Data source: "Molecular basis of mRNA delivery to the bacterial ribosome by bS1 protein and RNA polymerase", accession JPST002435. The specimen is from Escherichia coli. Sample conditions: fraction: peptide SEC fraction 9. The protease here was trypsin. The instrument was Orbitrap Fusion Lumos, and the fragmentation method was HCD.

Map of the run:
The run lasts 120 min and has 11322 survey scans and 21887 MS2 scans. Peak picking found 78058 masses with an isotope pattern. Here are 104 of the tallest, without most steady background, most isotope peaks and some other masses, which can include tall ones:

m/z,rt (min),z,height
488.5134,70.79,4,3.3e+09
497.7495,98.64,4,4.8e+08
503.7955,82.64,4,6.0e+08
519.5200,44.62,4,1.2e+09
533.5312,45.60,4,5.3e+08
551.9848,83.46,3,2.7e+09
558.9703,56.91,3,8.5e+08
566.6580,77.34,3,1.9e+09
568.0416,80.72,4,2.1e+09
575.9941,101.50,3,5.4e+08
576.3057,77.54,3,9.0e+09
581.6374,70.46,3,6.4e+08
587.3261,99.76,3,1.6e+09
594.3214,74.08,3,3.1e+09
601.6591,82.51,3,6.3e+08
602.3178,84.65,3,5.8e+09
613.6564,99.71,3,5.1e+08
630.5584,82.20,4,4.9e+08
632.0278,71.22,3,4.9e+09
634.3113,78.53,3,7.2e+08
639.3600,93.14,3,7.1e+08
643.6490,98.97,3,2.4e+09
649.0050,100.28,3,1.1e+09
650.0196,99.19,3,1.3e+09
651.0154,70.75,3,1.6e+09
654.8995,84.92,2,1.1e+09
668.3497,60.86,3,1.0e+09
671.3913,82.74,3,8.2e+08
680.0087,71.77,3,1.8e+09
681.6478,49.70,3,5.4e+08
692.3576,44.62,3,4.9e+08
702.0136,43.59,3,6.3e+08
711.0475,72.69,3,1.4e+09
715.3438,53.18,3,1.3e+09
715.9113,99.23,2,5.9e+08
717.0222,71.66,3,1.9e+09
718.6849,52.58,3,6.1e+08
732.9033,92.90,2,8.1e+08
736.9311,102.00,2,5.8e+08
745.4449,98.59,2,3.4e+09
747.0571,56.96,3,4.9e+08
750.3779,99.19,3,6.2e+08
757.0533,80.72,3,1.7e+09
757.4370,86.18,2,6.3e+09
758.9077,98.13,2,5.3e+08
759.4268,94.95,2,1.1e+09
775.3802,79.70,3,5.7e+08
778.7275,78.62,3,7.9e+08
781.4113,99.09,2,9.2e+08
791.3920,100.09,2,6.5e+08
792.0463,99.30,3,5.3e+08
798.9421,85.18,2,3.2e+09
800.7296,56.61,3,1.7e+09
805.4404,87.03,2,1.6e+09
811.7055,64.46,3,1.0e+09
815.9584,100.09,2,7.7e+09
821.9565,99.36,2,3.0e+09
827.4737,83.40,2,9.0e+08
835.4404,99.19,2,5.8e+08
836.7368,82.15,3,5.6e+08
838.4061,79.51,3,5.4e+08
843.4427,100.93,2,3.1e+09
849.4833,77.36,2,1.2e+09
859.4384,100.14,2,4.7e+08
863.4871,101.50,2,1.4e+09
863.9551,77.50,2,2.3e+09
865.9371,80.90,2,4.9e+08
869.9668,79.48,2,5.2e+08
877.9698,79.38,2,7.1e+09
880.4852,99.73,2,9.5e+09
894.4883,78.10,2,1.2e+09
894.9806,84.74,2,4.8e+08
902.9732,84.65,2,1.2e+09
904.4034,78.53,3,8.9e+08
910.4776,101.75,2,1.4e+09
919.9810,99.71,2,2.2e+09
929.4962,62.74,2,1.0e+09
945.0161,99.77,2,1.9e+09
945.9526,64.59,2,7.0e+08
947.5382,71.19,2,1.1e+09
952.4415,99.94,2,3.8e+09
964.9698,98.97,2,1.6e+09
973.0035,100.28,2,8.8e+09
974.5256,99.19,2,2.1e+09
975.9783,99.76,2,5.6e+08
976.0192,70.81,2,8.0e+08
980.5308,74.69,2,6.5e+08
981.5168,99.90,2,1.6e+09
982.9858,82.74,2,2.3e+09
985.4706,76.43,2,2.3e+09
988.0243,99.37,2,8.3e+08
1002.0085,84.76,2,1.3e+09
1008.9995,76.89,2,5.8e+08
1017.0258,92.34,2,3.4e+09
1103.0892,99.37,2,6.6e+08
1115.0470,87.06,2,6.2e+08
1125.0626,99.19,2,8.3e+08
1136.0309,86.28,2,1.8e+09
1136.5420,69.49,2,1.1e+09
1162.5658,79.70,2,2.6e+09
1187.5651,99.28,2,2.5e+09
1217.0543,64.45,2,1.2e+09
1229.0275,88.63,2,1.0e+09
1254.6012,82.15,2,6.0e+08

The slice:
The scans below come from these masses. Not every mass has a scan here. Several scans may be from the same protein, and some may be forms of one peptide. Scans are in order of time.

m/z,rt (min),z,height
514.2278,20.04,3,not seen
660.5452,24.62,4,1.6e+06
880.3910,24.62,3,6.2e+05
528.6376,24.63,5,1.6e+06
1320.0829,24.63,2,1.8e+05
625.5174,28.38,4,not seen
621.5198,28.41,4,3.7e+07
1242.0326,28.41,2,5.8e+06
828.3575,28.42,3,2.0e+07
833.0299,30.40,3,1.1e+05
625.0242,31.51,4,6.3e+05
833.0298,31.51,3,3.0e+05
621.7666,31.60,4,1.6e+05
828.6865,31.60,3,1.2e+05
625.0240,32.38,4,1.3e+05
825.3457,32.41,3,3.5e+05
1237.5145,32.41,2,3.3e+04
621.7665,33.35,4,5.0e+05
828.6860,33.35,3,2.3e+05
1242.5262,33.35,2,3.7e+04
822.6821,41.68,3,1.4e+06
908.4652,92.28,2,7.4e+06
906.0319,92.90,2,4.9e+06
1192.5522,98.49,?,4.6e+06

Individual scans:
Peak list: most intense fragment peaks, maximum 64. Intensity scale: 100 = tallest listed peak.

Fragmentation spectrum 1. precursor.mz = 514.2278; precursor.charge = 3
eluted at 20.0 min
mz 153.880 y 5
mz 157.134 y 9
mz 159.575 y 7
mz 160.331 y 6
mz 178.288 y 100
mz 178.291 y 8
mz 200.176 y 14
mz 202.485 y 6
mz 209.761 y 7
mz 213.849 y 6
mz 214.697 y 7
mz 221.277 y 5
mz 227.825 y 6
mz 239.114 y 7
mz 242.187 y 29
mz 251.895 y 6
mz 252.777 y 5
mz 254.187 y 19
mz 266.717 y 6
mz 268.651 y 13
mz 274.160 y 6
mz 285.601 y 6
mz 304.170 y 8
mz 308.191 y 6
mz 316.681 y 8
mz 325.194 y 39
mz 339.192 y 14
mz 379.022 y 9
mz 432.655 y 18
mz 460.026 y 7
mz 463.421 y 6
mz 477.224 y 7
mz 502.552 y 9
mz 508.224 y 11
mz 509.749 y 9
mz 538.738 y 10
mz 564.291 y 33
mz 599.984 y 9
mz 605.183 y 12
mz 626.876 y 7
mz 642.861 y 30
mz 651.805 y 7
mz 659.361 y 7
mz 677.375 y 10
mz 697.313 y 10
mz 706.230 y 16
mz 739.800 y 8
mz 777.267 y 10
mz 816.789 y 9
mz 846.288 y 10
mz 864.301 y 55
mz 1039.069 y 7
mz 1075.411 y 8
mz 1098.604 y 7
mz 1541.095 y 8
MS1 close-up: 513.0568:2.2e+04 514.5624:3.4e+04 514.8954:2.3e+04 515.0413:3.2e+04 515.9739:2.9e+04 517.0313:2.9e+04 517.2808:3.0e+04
Interpretation: LNHQAISATHC[Carbamidomethyl]C[Carbamidomethyl]E
Match confidence: almost certain, 99%
Source protein: Conjugal transfer protein TraR (AU473_22640, A0AAN1ALQ8)
Assignments: 605.183 (y4), 706.230 (y5), 777.267 (y6), 864.301 (y7), 432.655 (y7^2), 564.291 (b5), 677.375 (b6), 339.192 (b6^2), 697.313 (b12^2), 846.288 (y7-18), 659.361 (b6-18), 508.224 (precursor-18^3)

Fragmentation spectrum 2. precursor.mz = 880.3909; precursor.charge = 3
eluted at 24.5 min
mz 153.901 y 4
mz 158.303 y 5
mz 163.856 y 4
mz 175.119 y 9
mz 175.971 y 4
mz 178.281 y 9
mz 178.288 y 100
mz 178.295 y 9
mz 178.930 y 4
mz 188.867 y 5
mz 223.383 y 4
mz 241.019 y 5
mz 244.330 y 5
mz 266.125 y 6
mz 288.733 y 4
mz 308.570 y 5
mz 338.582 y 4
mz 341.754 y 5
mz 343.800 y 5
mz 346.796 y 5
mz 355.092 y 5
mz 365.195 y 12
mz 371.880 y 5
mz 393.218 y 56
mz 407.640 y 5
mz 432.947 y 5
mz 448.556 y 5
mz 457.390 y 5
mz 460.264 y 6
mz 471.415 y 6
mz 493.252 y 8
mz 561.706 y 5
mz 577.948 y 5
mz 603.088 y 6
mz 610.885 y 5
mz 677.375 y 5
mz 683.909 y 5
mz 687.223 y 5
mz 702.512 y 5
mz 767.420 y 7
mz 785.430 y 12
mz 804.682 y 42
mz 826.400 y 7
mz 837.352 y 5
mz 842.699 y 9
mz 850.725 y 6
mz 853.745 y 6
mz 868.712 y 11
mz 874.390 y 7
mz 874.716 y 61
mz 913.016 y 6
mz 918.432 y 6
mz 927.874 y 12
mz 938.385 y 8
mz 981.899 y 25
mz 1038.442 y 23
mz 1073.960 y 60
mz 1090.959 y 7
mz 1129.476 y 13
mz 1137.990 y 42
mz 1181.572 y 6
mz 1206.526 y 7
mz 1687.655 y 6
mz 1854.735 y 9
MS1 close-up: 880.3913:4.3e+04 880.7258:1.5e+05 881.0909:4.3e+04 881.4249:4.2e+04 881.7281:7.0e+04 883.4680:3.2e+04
Interpretation: LNHQAISATHC[Carbamidomethyl]C[Carbamidomethyl]EC[Carbamidomethyl]GDPIDERR
Match confidence: highly likely, 90%
Source protein: Conjugal transfer protein TraR (AU473_22640, A0AAN1ALQ8)
Assignments: 175.119 (y1), 460.264 (y3), 785.430 (y6), 393.218 (y6^2), 938.385 (y15^2), 981.899 (y16^2), 1038.442 (y17^2), 1073.960 (y18^2), 1137.990 (y19^2), 1206.526 (y20^2), 804.682 (y20^3), 842.699 (y21^3), 365.195 (b3), 493.252 (b4), 677.375 (b6), 1854.735 (b16), 927.874 (b16^2), 767.420 (y6-18), 1129.476 (y19-17^2), 874.390 (precursor-18^3), 874.716 (precursor-17^3), 266.125 (internal HQ)

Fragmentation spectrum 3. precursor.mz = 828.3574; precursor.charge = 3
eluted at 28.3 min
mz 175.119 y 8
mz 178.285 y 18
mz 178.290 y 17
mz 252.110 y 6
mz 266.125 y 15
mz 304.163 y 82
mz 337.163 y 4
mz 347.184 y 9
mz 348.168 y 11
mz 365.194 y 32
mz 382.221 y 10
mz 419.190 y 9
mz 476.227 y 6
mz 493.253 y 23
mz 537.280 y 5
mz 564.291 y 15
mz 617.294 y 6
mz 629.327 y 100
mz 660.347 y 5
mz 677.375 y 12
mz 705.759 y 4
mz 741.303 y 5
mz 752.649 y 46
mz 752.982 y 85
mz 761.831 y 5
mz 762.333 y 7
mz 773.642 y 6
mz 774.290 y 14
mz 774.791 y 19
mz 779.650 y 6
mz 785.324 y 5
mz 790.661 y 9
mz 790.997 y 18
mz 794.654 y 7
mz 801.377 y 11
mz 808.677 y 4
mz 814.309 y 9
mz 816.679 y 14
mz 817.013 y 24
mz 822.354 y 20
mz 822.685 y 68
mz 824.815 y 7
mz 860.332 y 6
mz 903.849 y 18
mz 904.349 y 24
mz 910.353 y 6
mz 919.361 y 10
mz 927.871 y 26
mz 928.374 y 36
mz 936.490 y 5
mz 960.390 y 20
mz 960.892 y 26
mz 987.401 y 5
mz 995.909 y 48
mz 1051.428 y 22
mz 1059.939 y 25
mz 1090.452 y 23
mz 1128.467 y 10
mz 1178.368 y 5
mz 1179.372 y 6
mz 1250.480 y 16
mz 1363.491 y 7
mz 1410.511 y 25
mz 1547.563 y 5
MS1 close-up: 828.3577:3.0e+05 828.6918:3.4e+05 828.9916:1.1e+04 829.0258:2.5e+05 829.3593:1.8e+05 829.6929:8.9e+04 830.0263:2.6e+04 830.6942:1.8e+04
Compared with scan 2, this peptide measures about 156.10 Da lighter. Recurring here: that scan's b3, b4, b6, b16^2 and y1. Shifted by that mass, divided by the ion's charge: that scan's y3 to 304.163 (y2 here), y6 to 629.327 (y5 here), y15^2 to 860.332 (y14^2 here), y16^2 to 903.849 (y15^2 here), y17^2 to 960.390 (y16^2 here).
Interpretation: LNHQAISATHC[Carbamidomethyl]C[Carbamidomethyl]EC[Carbamidomethyl]GDPIDER
Match confidence: almost certain, 99%
Source protein: Conjugal transfer protein TraR (AU473_22640, A0AAN1ALQ8)
Assignments: 175.119 (y1), 304.163 (y2), 419.190 (y3), 629.327 (y5), 801.377 (y7), 1090.452 (y9), 1250.480 (y10), 1410.511 (y11), 705.759 (y11^2), 1547.563 (y12), 774.290 (y12^2), 824.815 (y13^2), 860.332 (y14^2), 903.849 (y15^2), 960.390 (y16^2), 995.909 (y17^2), 1059.939 (y18^2), 1128.467 (y19^2), 752.649 (y19^3), 790.661 (y20^3), 365.194 (b3), 493.253 (b4), 564.291 (b5), 677.375 (b6), 936.490 (b9), 537.280 (b10^2), 617.294 (b11^2), 761.831 (b13^2), 927.871 (b16^2), 987.401 (y17-17^2), 1051.428 (y18-17^2), 347.184 (b3-18), 348.168 (b3-17), 476.227 (b4-17), 660.347 (b6-17), 919.361 (b16-17^2), 822.354 (precursor-18^3), 822.685 (precursor-17^3), 252.110 (internal NH), 266.125 (internal HQ), 337.163 (internal HQA), 752.982 (y19^3+i), 762.333 (b13^2+i), 774.791 (y12^2+i), 790.997 (y20^3+i), 904.349 (y15^2+i), 928.374 (b16^2+i), 960.892 (y16^2+i)

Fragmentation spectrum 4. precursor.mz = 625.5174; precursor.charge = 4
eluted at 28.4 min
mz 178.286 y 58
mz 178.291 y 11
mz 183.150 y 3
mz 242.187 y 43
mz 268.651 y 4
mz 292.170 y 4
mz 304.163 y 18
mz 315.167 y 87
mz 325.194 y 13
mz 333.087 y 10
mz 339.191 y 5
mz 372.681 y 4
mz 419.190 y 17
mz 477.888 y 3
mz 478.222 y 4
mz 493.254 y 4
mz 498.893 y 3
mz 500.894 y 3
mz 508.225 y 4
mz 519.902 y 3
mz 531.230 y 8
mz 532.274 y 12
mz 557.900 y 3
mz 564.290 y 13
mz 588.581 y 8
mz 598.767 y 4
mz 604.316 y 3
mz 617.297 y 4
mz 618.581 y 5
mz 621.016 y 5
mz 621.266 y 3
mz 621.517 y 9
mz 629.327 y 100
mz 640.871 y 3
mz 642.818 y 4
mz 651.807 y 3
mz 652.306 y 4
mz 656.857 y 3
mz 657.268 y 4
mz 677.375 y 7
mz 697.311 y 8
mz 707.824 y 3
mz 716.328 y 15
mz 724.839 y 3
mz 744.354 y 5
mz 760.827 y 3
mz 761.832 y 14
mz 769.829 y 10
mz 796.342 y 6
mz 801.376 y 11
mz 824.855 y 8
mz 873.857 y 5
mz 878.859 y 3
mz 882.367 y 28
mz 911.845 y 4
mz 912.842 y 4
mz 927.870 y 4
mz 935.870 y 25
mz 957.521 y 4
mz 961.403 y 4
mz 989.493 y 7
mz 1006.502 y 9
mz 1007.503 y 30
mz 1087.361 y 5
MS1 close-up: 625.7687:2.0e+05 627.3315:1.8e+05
Interpretation: no peptide assigned

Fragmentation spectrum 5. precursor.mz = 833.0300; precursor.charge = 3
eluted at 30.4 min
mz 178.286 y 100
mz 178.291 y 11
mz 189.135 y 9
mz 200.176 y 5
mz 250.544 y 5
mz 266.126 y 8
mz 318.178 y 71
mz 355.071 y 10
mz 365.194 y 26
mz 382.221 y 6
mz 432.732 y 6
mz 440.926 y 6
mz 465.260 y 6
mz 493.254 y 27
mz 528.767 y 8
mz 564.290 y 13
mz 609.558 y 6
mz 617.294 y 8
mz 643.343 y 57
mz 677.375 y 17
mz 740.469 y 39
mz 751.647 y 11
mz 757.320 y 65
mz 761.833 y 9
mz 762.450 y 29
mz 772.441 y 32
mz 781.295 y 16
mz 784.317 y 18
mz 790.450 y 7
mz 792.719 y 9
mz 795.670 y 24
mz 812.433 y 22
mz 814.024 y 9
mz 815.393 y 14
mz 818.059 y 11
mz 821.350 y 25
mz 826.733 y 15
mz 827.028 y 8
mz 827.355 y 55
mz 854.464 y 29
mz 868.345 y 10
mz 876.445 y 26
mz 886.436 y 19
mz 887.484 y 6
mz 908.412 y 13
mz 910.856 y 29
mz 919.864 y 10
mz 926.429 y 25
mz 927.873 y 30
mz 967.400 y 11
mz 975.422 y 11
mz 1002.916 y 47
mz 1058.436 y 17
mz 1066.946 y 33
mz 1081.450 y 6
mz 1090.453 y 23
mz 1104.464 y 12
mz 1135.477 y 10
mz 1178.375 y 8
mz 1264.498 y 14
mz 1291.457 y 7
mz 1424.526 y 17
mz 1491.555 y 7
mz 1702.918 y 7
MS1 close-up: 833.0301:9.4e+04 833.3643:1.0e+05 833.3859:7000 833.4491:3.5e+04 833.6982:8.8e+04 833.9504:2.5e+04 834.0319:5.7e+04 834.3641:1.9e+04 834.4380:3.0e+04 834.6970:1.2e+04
Interpretation: LNHQAISATHC[Carbamidomethyl]C[Carbamidomethyl]EC[Carbamidomethyl]GDPIDE[Methyl]R
Match confidence: about even, 45%
Close rivals: LNHQAISATHC[Carbamidomethyl]C[Carbamidomethyl]EC[Carbamidomethyl]GDPIDER[Methyl] - about even, 45%
Same sequence; the site is what is uncertain.
Source protein: Conjugal transfer protein TraR (AU473_22640, A0AAN1ALQ8)
Assignments, taking the likeliest candidate: 318.178 (y2), 643.343 (y5), 815.393 (y7), 975.422 (y8), 1104.464 (y9), 1264.498 (y10), 1424.526 (y11), 781.295 (y12^2), 910.856 (y15^2), 967.400 (y16^2), 1002.916 (y17^2), 1066.946 (y18^2), 1135.477 (y19^2), 757.320 (y19^3), 365.194 (b3), 493.254 (b4), 564.290 (b5), 677.375 (b6), 617.294 (b11^2), 761.833 (b13^2), 927.873 (b16^2), 1090.453 (b19^2), 1058.436 (y18-17^2), 528.767 (b10-17^2), 1081.450 (b19-18^2), 465.260 (a4), 827.028 (precursor-18^3), 827.355 (precursor-17^3), 266.126 (internal HQ)

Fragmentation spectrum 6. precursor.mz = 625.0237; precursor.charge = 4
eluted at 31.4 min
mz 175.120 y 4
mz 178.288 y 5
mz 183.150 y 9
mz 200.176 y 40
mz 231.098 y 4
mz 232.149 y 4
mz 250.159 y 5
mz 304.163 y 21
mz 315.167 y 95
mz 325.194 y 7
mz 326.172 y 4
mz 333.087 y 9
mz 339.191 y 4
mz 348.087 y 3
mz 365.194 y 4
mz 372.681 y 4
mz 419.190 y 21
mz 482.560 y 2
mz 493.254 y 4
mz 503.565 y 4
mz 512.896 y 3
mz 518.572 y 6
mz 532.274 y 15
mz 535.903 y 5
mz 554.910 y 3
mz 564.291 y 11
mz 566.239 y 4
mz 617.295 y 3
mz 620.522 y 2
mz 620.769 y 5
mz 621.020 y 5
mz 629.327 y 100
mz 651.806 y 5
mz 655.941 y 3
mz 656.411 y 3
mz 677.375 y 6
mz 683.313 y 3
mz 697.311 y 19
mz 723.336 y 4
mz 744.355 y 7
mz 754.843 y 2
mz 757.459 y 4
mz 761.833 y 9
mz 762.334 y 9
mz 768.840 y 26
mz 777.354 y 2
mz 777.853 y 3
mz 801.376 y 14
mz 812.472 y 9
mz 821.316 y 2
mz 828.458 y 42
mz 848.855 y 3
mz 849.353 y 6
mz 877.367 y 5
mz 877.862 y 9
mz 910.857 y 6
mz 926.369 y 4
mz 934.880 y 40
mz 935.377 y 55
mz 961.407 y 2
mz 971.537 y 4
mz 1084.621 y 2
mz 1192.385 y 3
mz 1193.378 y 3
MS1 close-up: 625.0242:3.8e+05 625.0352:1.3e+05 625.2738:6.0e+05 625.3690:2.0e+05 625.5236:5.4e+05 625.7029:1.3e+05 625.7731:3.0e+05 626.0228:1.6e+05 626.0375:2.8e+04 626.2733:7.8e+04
Compared with scan 3, the neutral mass is about 14.02 Da heavier. Shared peaks include scan 3's b5, b6, b11^2, y1, y2, y3, y5 and y7. Shifted by that mass, divided by the ion's charge: that scan's b13^2 to 768.840, b16^2 to 934.880, y15^2 to 910.857.
Interpretation: LNHQAISATHC[Carbamidomethyl]C[Carbamidomethyl]E[Methyl]C[Carbamidomethyl]GDPIDER
Match confidence: highly likely, 90%
Source protein: Conjugal transfer protein TraR (AU473_22640, A0AAN1ALQ8)
Assignments: 175.120 (y1), 304.163 (y2), 419.190 (y3), 532.274 (y4), 629.327 (y5), 315.167 (y5^2), 744.355 (y6), 372.681 (y6^2), 801.376 (y7), 961.407 (y8), 910.857 (y15^2), 365.194 (b3), 493.254 (b4), 564.291 (b5), 677.375 (b6), 339.191 (b6^2), 617.295 (b11^2), 697.311 (b12^2), 768.840 (b13^2), 512.896 (b13^3), 848.855 (b14^2), 566.239 (b14^3), 877.367 (b15^2), 934.880 (b16^2), 655.941 (b17^3), 926.369 (b16-17^2), 620.522 (precursor-18^4), 620.769 (precursor-17^4), 326.172 (internal DPI), 333.087 (internal C[Carbamidomethyl]GD), 621.020 (precursor-17^4+i), 849.353 (b14^2+i), 877.862 (b15^2+i), 935.377 (b16^2+i)

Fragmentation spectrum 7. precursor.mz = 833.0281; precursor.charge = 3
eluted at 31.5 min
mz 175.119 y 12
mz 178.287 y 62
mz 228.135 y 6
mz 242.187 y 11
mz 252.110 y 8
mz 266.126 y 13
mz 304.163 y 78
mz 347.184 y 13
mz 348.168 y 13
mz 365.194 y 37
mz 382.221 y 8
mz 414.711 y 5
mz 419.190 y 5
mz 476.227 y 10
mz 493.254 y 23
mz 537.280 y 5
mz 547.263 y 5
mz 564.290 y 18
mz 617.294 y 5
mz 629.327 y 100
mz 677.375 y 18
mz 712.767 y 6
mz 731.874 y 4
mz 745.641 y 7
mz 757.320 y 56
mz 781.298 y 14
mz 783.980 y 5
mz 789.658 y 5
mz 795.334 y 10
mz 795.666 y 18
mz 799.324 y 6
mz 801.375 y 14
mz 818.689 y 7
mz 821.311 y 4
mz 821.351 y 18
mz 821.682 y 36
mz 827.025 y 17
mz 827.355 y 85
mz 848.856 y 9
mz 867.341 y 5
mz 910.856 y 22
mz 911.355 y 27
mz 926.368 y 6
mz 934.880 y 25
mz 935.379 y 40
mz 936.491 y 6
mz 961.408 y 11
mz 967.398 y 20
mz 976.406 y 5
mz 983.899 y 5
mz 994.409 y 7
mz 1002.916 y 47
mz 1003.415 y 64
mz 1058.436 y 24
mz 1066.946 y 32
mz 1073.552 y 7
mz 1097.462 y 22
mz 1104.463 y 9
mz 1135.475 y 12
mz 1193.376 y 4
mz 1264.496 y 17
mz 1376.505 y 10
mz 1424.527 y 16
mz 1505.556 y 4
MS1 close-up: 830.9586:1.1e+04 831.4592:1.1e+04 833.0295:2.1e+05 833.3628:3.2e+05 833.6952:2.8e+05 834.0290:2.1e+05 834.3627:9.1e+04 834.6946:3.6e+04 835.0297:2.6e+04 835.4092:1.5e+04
Same neutral mass as scan 6, in a different charge state and at about the same time. The peaks in common include scan 6's b16^2, y1, y2, y3, y5, y7, y8 and y15^2.
Interpretation: LNHQAISATHC[Carbamidomethyl]C[Carbamidomethyl]E[Methyl]C[Carbamidomethyl]GDPIDER
Match confidence: highly likely, 90%
Source protein: Conjugal transfer protein TraR (AU473_22640, A0AAN1ALQ8)
Assignments: 175.119 (y1), 304.163 (y2), 419.190 (y3), 629.327 (y5), 801.375 (y7), 961.408 (y8), 1104.463 (y9), 1264.496 (y10), 1424.527 (y11), 712.767 (y11^2), 781.298 (y12^2), 867.341 (y14^2), 910.856 (y15^2), 967.398 (y16^2), 1002.916 (y17^2), 1066.946 (y18^2), 1135.475 (y19^2), 757.320 (y19^3), 795.334 (y20^3), 228.135 (b2), 365.194 (b3), 493.254 (b4), 564.290 (b5), 677.375 (b6), 936.491 (b9), 1073.552 (b10), 537.280 (b10^2), 617.294 (b11^2), 848.856 (b14^2), 934.880 (b16^2), 1097.462 (b19^2), 994.409 (y17-17^2), 1058.436 (y18-17^2), 347.184 (b3-18), 348.168 (b3-17), 476.227 (b4-17), 547.263 (b5-17), 926.368 (b16-17^2), 827.025 (precursor-18^3), 827.355 (precursor-17^3), 252.110 (internal NH), 266.126 (internal HQ), 795.666 (y20^3+i), 911.355 (y15^2+i), 935.379 (b16^2+i), 1003.415 (y17^2+i)

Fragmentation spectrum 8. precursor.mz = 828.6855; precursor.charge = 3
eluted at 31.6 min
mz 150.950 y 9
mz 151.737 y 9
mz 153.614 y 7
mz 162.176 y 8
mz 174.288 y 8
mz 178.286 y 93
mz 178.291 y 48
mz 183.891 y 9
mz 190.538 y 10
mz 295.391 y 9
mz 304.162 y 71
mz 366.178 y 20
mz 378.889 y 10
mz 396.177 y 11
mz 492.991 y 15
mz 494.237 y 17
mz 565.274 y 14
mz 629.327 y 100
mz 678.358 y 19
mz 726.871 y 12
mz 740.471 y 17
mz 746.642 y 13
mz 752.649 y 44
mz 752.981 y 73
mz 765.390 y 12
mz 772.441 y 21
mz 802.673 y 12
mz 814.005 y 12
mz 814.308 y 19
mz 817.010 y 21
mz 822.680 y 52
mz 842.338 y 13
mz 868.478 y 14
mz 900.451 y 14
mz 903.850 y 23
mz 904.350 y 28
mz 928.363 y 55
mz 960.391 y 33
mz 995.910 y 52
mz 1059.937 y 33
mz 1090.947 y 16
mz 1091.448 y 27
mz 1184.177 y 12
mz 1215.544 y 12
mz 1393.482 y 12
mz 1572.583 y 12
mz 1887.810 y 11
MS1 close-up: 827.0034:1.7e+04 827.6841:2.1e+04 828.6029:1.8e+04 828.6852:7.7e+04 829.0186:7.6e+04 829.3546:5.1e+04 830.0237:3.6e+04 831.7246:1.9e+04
Against scan 3, this peptide measures about 0.98 Da heavier. Shared peaks include scan 3's y2, y5, y15^2, y16^2, y17^2, y18^2 and y19^3. Moved by the same mass, divided by the ion's charge: scan 3's b3 to 366.178, b4 to 494.237, b5 to 565.274, b6 to 678.358, b16^2 to 928.363.
Interpretation: LN[Deamidated]HQAISATHC[Carbamidomethyl]C[Carbamidomethyl]EC[Carbamidomethyl]GDPIDER
Match confidence: highly likely, 85%
Source protein: Conjugal transfer protein TraR (AU473_22640, A0AAN1ALQ8)
Assignments: 304.162 (y2), 629.327 (y5), 903.850 (y15^2), 960.391 (y16^2), 995.910 (y17^2), 1059.937 (y18^2), 752.649 (y19^3), 366.178 (b3), 494.237 (b4), 565.274 (b5), 678.358 (b6), 765.390 (b7), 842.338 (b14^2), 928.363 (b16^2), 1090.947 (b19^2), 1393.482 (y11-17), 822.680 (precursor-18^3), 752.981 (y19^3+i), 904.350 (y15^2+i), 1091.448 (b19^2+i)

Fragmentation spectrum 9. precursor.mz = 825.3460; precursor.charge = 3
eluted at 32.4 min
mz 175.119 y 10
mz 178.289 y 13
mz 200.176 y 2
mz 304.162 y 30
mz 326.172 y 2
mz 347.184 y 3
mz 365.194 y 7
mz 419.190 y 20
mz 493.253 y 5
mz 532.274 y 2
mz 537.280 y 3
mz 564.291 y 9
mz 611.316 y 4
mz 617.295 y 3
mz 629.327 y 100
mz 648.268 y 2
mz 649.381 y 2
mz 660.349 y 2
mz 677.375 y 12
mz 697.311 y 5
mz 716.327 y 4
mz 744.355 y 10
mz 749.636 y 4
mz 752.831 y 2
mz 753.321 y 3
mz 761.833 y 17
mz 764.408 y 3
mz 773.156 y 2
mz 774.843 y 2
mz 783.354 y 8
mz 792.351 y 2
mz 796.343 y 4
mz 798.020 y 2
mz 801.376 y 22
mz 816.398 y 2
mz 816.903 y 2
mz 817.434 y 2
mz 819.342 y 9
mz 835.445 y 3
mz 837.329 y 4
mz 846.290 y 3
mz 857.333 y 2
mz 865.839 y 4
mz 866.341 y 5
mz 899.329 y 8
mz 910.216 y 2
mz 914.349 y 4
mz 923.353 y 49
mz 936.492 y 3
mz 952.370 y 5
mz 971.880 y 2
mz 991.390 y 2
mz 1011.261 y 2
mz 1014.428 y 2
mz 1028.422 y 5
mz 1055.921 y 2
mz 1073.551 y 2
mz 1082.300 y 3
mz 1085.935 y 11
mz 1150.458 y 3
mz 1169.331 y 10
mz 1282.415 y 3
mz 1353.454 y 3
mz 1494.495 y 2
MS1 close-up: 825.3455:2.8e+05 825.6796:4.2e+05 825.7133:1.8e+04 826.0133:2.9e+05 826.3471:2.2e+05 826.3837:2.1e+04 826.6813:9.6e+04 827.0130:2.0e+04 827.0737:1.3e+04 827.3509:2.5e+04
Against scan 3, the neutral mass is about 9.03 Da lighter. The peaks in common include that scan's b10^2, b11^2, b13^2, y1, y2, y3, y5 and y7. Shifted by that mass, divided by the ion's charge: scan 3's b16^2 to 923.353, y15^2 to 899.329, y17^2 to 991.390, y19^3 to 749.636.
Interpretation: LNHQAISATHC[Carbamidomethyl]C[Carbamidomethyl]EC[Trioxidation]GDPIDER
Match confidence: highly likely, 90%
Source protein: Conjugal transfer protein TraR (AU473_22640, A0AAN1ALQ8)
Assignments: 175.119 (y1), 304.162 (y2), 419.190 (y3), 532.274 (y4), 629.327 (y5), 744.355 (y6), 801.376 (y7), 952.370 (y8), 899.329 (y15^2), 991.390 (y17^2), 749.636 (y19^3), 365.194 (b3), 493.253 (b4), 564.291 (b5), 677.375 (b6), 764.408 (b7), 835.445 (b8), 936.492 (b9), 1073.551 (b10), 537.280 (b10^2), 617.295 (b11^2), 697.311 (b12^2), 761.833 (b13^2), 837.329 (b14^2), 865.839 (b15^2), 923.353 (b16^2), 971.880 (b17^2), 1028.422 (b18^2), 1085.935 (b19^2), 1150.458 (b20^2), 611.316 (y5-18), 347.184 (b3-18), 660.349 (b6-17), 817.434 (b8-18), 752.831 (b13-18^2), 753.321 (b13-17^2), 857.333 (b15-17^2), 914.349 (b16-18^2), 649.381 (a6), 819.342 (precursor-18^3), 326.172 (internal DPI), 866.341 (b15^2+i)

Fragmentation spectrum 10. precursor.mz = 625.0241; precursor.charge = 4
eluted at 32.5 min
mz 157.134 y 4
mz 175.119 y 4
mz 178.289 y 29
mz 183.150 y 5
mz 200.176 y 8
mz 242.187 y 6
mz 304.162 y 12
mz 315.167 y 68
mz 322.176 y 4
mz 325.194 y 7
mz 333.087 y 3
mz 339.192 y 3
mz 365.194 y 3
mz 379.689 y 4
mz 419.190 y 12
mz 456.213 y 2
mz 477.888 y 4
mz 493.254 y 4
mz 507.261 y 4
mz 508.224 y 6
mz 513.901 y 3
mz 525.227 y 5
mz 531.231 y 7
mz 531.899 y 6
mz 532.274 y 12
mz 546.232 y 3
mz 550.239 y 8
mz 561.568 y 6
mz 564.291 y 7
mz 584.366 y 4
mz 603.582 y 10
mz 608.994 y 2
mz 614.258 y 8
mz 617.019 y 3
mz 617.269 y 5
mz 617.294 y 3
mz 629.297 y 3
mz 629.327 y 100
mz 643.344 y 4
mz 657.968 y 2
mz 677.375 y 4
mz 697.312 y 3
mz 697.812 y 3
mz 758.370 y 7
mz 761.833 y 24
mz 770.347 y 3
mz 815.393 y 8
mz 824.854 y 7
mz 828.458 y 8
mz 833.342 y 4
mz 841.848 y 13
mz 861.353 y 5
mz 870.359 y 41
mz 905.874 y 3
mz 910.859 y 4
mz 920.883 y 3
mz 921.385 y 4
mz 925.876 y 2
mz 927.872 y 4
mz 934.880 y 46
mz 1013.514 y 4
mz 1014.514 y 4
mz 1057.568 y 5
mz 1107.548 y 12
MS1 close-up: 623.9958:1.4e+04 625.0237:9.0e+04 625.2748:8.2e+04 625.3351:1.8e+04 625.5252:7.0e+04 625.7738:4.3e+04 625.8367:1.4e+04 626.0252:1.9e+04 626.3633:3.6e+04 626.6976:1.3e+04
Interpretation: no confident match

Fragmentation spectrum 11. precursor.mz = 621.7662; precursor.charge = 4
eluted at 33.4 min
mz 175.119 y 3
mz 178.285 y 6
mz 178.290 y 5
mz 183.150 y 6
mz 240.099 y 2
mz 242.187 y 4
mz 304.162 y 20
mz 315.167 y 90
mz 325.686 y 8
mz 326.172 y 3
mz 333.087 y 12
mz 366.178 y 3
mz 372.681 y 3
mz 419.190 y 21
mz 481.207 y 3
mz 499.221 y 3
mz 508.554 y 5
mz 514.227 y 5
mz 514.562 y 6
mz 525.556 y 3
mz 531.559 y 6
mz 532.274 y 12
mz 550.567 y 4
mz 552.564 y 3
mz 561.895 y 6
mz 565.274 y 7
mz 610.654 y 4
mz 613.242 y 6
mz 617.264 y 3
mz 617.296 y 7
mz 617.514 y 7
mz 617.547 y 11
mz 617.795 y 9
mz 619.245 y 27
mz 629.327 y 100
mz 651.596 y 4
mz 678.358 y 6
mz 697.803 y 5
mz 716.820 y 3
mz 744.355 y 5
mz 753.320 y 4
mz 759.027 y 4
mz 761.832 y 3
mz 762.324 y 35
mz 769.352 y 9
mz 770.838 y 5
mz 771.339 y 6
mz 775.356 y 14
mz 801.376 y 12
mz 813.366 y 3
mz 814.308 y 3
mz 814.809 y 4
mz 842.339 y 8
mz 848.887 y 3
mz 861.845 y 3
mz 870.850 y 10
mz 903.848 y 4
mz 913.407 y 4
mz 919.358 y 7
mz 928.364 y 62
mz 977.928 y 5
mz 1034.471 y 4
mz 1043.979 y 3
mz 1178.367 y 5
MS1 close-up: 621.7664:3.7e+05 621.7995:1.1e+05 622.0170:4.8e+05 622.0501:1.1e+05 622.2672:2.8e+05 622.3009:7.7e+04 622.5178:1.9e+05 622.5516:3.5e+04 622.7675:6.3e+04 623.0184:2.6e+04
Same neutral mass as scan 8, at another charge, but 2 min later. Shared peaks include scan 8's b3, b5, b6, b14^2, b16^2, y2, y5 and y15^2.
Interpretation: LN[Deamidated]HQAISATHC[Carbamidomethyl]C[Carbamidomethyl]EC[Carbamidomethyl]GDPIDER
Match confidence: highly likely, 90%
Source protein: Conjugal transfer protein TraR (AU473_22640, A0AAN1ALQ8)
Assignments: 175.119 (y1), 304.162 (y2), 419.190 (y3), 532.274 (y4), 629.327 (y5), 315.167 (y5^2), 744.355 (y6), 372.681 (y6^2), 801.376 (y7), 481.207 (y8^2), 903.848 (y15^2), 366.178 (b3), 565.274 (b5), 678.358 (b6), 697.803 (b12^2), 762.324 (b13^2), 508.554 (b13^3), 842.339 (b14^2), 561.895 (b14^3), 870.850 (b15^2), 928.364 (b16^2), 619.245 (b16^3), 651.596 (b17^3), 753.320 (b13-18^2), 861.845 (b15-18^2), 919.358 (b16-18^2), 617.264 (precursor-18^4), 617.514 (precursor-17^4), 326.172 (internal DPI), 333.087 (internal C[Carbamidomethyl]GD)

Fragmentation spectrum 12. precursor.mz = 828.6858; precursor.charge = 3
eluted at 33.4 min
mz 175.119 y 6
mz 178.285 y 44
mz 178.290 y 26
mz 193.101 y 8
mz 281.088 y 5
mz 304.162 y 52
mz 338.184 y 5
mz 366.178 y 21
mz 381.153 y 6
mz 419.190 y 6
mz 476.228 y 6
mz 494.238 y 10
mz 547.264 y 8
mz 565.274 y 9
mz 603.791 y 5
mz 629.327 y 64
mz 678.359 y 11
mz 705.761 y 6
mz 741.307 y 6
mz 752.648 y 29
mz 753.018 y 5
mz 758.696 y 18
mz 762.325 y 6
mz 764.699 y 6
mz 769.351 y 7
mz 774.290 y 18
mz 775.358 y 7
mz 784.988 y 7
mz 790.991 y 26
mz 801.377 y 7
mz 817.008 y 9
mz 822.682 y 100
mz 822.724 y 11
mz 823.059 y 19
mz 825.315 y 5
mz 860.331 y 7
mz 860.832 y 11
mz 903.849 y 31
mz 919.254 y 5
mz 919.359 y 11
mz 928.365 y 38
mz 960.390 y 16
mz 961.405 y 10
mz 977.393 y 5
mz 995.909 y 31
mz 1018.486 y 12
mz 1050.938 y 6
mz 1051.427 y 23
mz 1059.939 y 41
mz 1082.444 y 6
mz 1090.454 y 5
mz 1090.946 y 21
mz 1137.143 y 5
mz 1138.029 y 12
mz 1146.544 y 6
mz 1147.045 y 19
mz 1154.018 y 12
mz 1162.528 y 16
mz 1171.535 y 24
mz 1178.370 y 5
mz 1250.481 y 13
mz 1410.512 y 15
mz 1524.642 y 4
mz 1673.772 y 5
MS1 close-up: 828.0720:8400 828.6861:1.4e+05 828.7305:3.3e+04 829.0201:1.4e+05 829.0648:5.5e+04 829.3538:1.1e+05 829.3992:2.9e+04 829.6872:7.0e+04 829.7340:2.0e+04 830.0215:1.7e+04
The same neutral mass as scan 11, at another charge and at about the same time. Recurring here: scan 11's b13^2, b16^2, y1, y2, y3, y5, y7 and y15^2.
Interpretation: LN[Deamidated]HQAISATHC[Carbamidomethyl]C[Carbamidomethyl]EC[Carbamidomethyl]GDPIDER
Match confidence: highly likely, 95%
Source protein: Conjugal transfer protein TraR (AU473_22640, A0AAN1ALQ8)
Assignments: 175.119 (y1), 304.162 (y2), 419.190 (y3), 629.327 (y5), 801.377 (y7), 961.405 (y8), 1090.454 (y9), 1250.481 (y10), 1410.512 (y11), 705.761 (y11^2), 774.290 (y12^2), 860.331 (y14^2), 903.849 (y15^2), 960.390 (y16^2), 995.909 (y17^2), 1059.939 (y18^2), 752.648 (y19^3), 790.991 (y20^3), 366.178 (b3), 494.238 (b4), 565.274 (b5), 678.359 (b6), 762.325 (b13^2), 928.365 (b16^2), 1090.946 (b19^2), 1050.938 (y18-18^2), 1051.427 (y18-17^2), 476.228 (b4-18), 547.264 (b5-18), 919.359 (b16-18^2), 338.184 (a3), 822.682 (precursor-18^3), 381.153 (internal N[Deamidated]HQ), 860.832 (y14^2+i)

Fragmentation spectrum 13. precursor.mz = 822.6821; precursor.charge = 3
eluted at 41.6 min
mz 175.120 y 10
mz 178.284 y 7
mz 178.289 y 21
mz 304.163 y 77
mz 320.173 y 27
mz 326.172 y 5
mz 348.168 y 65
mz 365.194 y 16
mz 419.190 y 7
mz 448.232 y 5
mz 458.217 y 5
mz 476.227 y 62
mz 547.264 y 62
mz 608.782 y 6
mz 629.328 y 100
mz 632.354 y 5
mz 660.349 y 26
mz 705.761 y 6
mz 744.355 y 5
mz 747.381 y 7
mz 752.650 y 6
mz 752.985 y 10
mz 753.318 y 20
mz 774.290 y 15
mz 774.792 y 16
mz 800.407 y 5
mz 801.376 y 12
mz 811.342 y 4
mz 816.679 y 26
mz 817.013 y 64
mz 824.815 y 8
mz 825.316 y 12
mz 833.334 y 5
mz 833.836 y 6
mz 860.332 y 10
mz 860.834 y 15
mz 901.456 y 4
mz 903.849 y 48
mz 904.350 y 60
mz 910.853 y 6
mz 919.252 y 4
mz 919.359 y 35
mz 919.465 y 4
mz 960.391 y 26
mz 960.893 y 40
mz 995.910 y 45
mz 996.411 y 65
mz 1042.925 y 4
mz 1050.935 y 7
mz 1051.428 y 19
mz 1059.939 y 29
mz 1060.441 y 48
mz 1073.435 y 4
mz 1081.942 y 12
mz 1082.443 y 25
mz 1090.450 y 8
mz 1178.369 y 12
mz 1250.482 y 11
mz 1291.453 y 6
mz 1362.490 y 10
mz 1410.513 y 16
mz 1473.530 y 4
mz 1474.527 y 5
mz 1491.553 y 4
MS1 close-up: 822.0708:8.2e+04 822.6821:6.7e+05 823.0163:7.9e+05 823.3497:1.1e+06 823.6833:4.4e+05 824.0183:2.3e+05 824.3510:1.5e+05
Interpretation: LN[Ammonia-loss]HQAISATHC[Carbamidomethyl]C[Carbamidomethyl]EC[Carbamidomethyl]GDPIDER
Match confidence: about even, 45%
Close rivals: LNHQ[Ammonia-loss]AISATHC[Carbamidomethyl]C[Carbamidomethyl]EC[Carbamidomethyl]GDPIDER - less likely, 30%
Same sequence; the site is what is uncertain.
Source protein: Conjugal transfer protein TraR (AU473_22640, A0AAN1ALQ8), if the peptide is right
Assignments, taking the likeliest candidate: 175.120 (y1), 304.163 (y2), 419.190 (y3), 629.328 (y5), 744.355 (y6), 801.376 (y7), 1090.450 (y9), 1250.482 (y10), 1410.513 (y11), 705.761 (y11^2), 774.290 (y12^2), 824.815 (y13^2), 860.332 (y14^2), 903.849 (y15^2), 960.391 (y16^2), 995.910 (y17^2), 1059.939 (y18^2), 752.650 (y19^3), 348.168 (b3), 476.227 (b4), 547.264 (b5), 660.349 (b6), 747.381 (b7), 919.465 (b9), 608.782 (b11^2), 753.318 (b13^2), 833.334 (b14^2), 919.359 (b16^2), 1081.942 (b19^2), 1050.935 (y18-18^2), 1051.428 (y18-17^2), 458.217 (b4-18), 800.407 (b8-18), 901.456 (b9-18), 910.853 (b16-17^2), 320.173 (a3), 448.232 (a4), 632.354 (a6), 816.679 (precursor-18^3), 817.013 (precursor-17^3), 326.172 (internal DPI), 752.985 (y19^3+i), 774.792 (y12^2+i), 825.316 (y13^2+i), 833.836 (b14^2+i), 860.834 (y14^2+i), 904.350 (y15^2+i), 960.893 (y16^2+i), 996.411 (y17^2+i), 1060.441 (y18^2+i), 1082.443 (b19^2+i)

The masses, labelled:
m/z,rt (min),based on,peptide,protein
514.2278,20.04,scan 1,LNHQAISATHC[Carbamidomethyl]C[Carbamidomethyl]E,Conjugal transfer protein TraR (A0AAN1ALQ8)
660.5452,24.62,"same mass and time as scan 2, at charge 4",LNHQAISATHC[Carbamidomethyl]C[Carbamidomethyl]EC[Carbamidomethyl]GDPIDERR,Conjugal transfer protein TraR (A0AAN1ALQ8)
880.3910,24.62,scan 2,LNHQAISATHC[Carbamidomethyl]C[Carbamidomethyl]EC[Carbamidomethyl]GDPIDERR,Conjugal transfer protein TraR (A0AAN1ALQ8)
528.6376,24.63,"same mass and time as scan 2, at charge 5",LNHQAISATHC[Carbamidomethyl]C[Carbamidomethyl]EC[Carbamidomethyl]GDPIDERR,Conjugal transfer protein TraR (A0AAN1ALQ8)
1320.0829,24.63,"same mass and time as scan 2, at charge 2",LNHQAISATHC[Carbamidomethyl]C[Carbamidomethyl]EC[Carbamidomethyl]GDPIDERR,Conjugal transfer protein TraR (A0AAN1ALQ8)
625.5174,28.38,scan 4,not assigned,-
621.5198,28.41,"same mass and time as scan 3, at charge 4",LNHQAISATHC[Carbamidomethyl]C[Carbamidomethyl]EC[Carbamidomethyl]GDPIDER,Conjugal transfer protein TraR (A0AAN1ALQ8)
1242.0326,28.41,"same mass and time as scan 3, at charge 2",LNHQAISATHC[Carbamidomethyl]C[Carbamidomethyl]EC[Carbamidomethyl]GDPIDER,Conjugal transfer protein TraR (A0AAN1ALQ8)
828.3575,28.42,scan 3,LNHQAISATHC[Carbamidomethyl]C[Carbamidomethyl]EC[Carbamidomethyl]GDPIDER,Conjugal transfer protein TraR (A0AAN1ALQ8)
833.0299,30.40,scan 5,LNHQAISATHC[Carbamidomethyl]C[Carbamidomethyl]EC[Carbamidomethyl]GDPIDE[Methyl]R (site uncertain),Conjugal transfer protein TraR (A0AAN1ALQ8)
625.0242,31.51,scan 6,LNHQAISATHC[Carbamidomethyl]C[Carbamidomethyl]E[Methyl]C[Carbamidomethyl]GDPIDER,Conjugal transfer protein TraR (A0AAN1ALQ8)
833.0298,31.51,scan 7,LNHQAISATHC[Carbamidomethyl]C[Carbamidomethyl]E[Methyl]C[Carbamidomethyl]GDPIDER,Conjugal transfer protein TraR (A0AAN1ALQ8)
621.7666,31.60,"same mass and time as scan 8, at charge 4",LN[Deamidated]HQAISATHC[Carbamidomethyl]C[Carbamidomethyl]EC[Carbamidomethyl]GDPIDER,Conjugal transfer protein TraR (A0AAN1ALQ8)
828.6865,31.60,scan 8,LN[Deamidated]HQAISATHC[Carbamidomethyl]C[Carbamidomethyl]EC[Carbamidomethyl]GDPIDER,Conjugal transfer protein TraR (A0AAN1ALQ8)
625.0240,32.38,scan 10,not assigned,-
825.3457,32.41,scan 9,LNHQAISATHC[Carbamidomethyl]C[Carbamidomethyl]EC[Trioxidation]GDPIDER,Conjugal transfer protein TraR (A0AAN1ALQ8)
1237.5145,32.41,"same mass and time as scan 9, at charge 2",LNHQAISATHC[Carbamidomethyl]C[Carbamidomethyl]EC[Trioxidation]GDPIDER,Conjugal transfer protein TraR (A0AAN1ALQ8)
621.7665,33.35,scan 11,LN[Deamidated]HQAISATHC[Carbamidomethyl]C[Carbamidomethyl]EC[Carbamidomethyl]GDPIDER,Conjugal transfer protein TraR (A0AAN1ALQ8)
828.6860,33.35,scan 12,LN[Deamidated]HQAISATHC[Carbamidomethyl]C[Carbamidomethyl]EC[Carbamidomethyl]GDPIDER,Conjugal transfer protein TraR (A0AAN1ALQ8)
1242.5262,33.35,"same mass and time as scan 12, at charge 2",LN[Deamidated]HQAISATHC[Carbamidomethyl]C[Carbamidomethyl]EC[Carbamidomethyl]GDPIDER,Conjugal transfer protein TraR (A0AAN1ALQ8)
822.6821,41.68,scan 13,LN[Ammonia-loss]HQAISATHC[Carbamidomethyl]C[Carbamidomethyl]EC[Carbamidomethyl]GDPIDER (only a guess),"Conjugal transfer protein TraR (A0AAN1ALQ8), if the peptide is right"
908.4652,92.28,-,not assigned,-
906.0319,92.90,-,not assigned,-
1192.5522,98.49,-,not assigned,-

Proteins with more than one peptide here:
- Scans 1, 2, 3, 5, 6, 7, 8, 9, 11 and 12: 3 peptides of Conjugal transfer protein TraR (AU473_22640, A0AAN1ALQ8). These scans cover residues 25-46 of its 73 residues. Scan 13 may belong here too.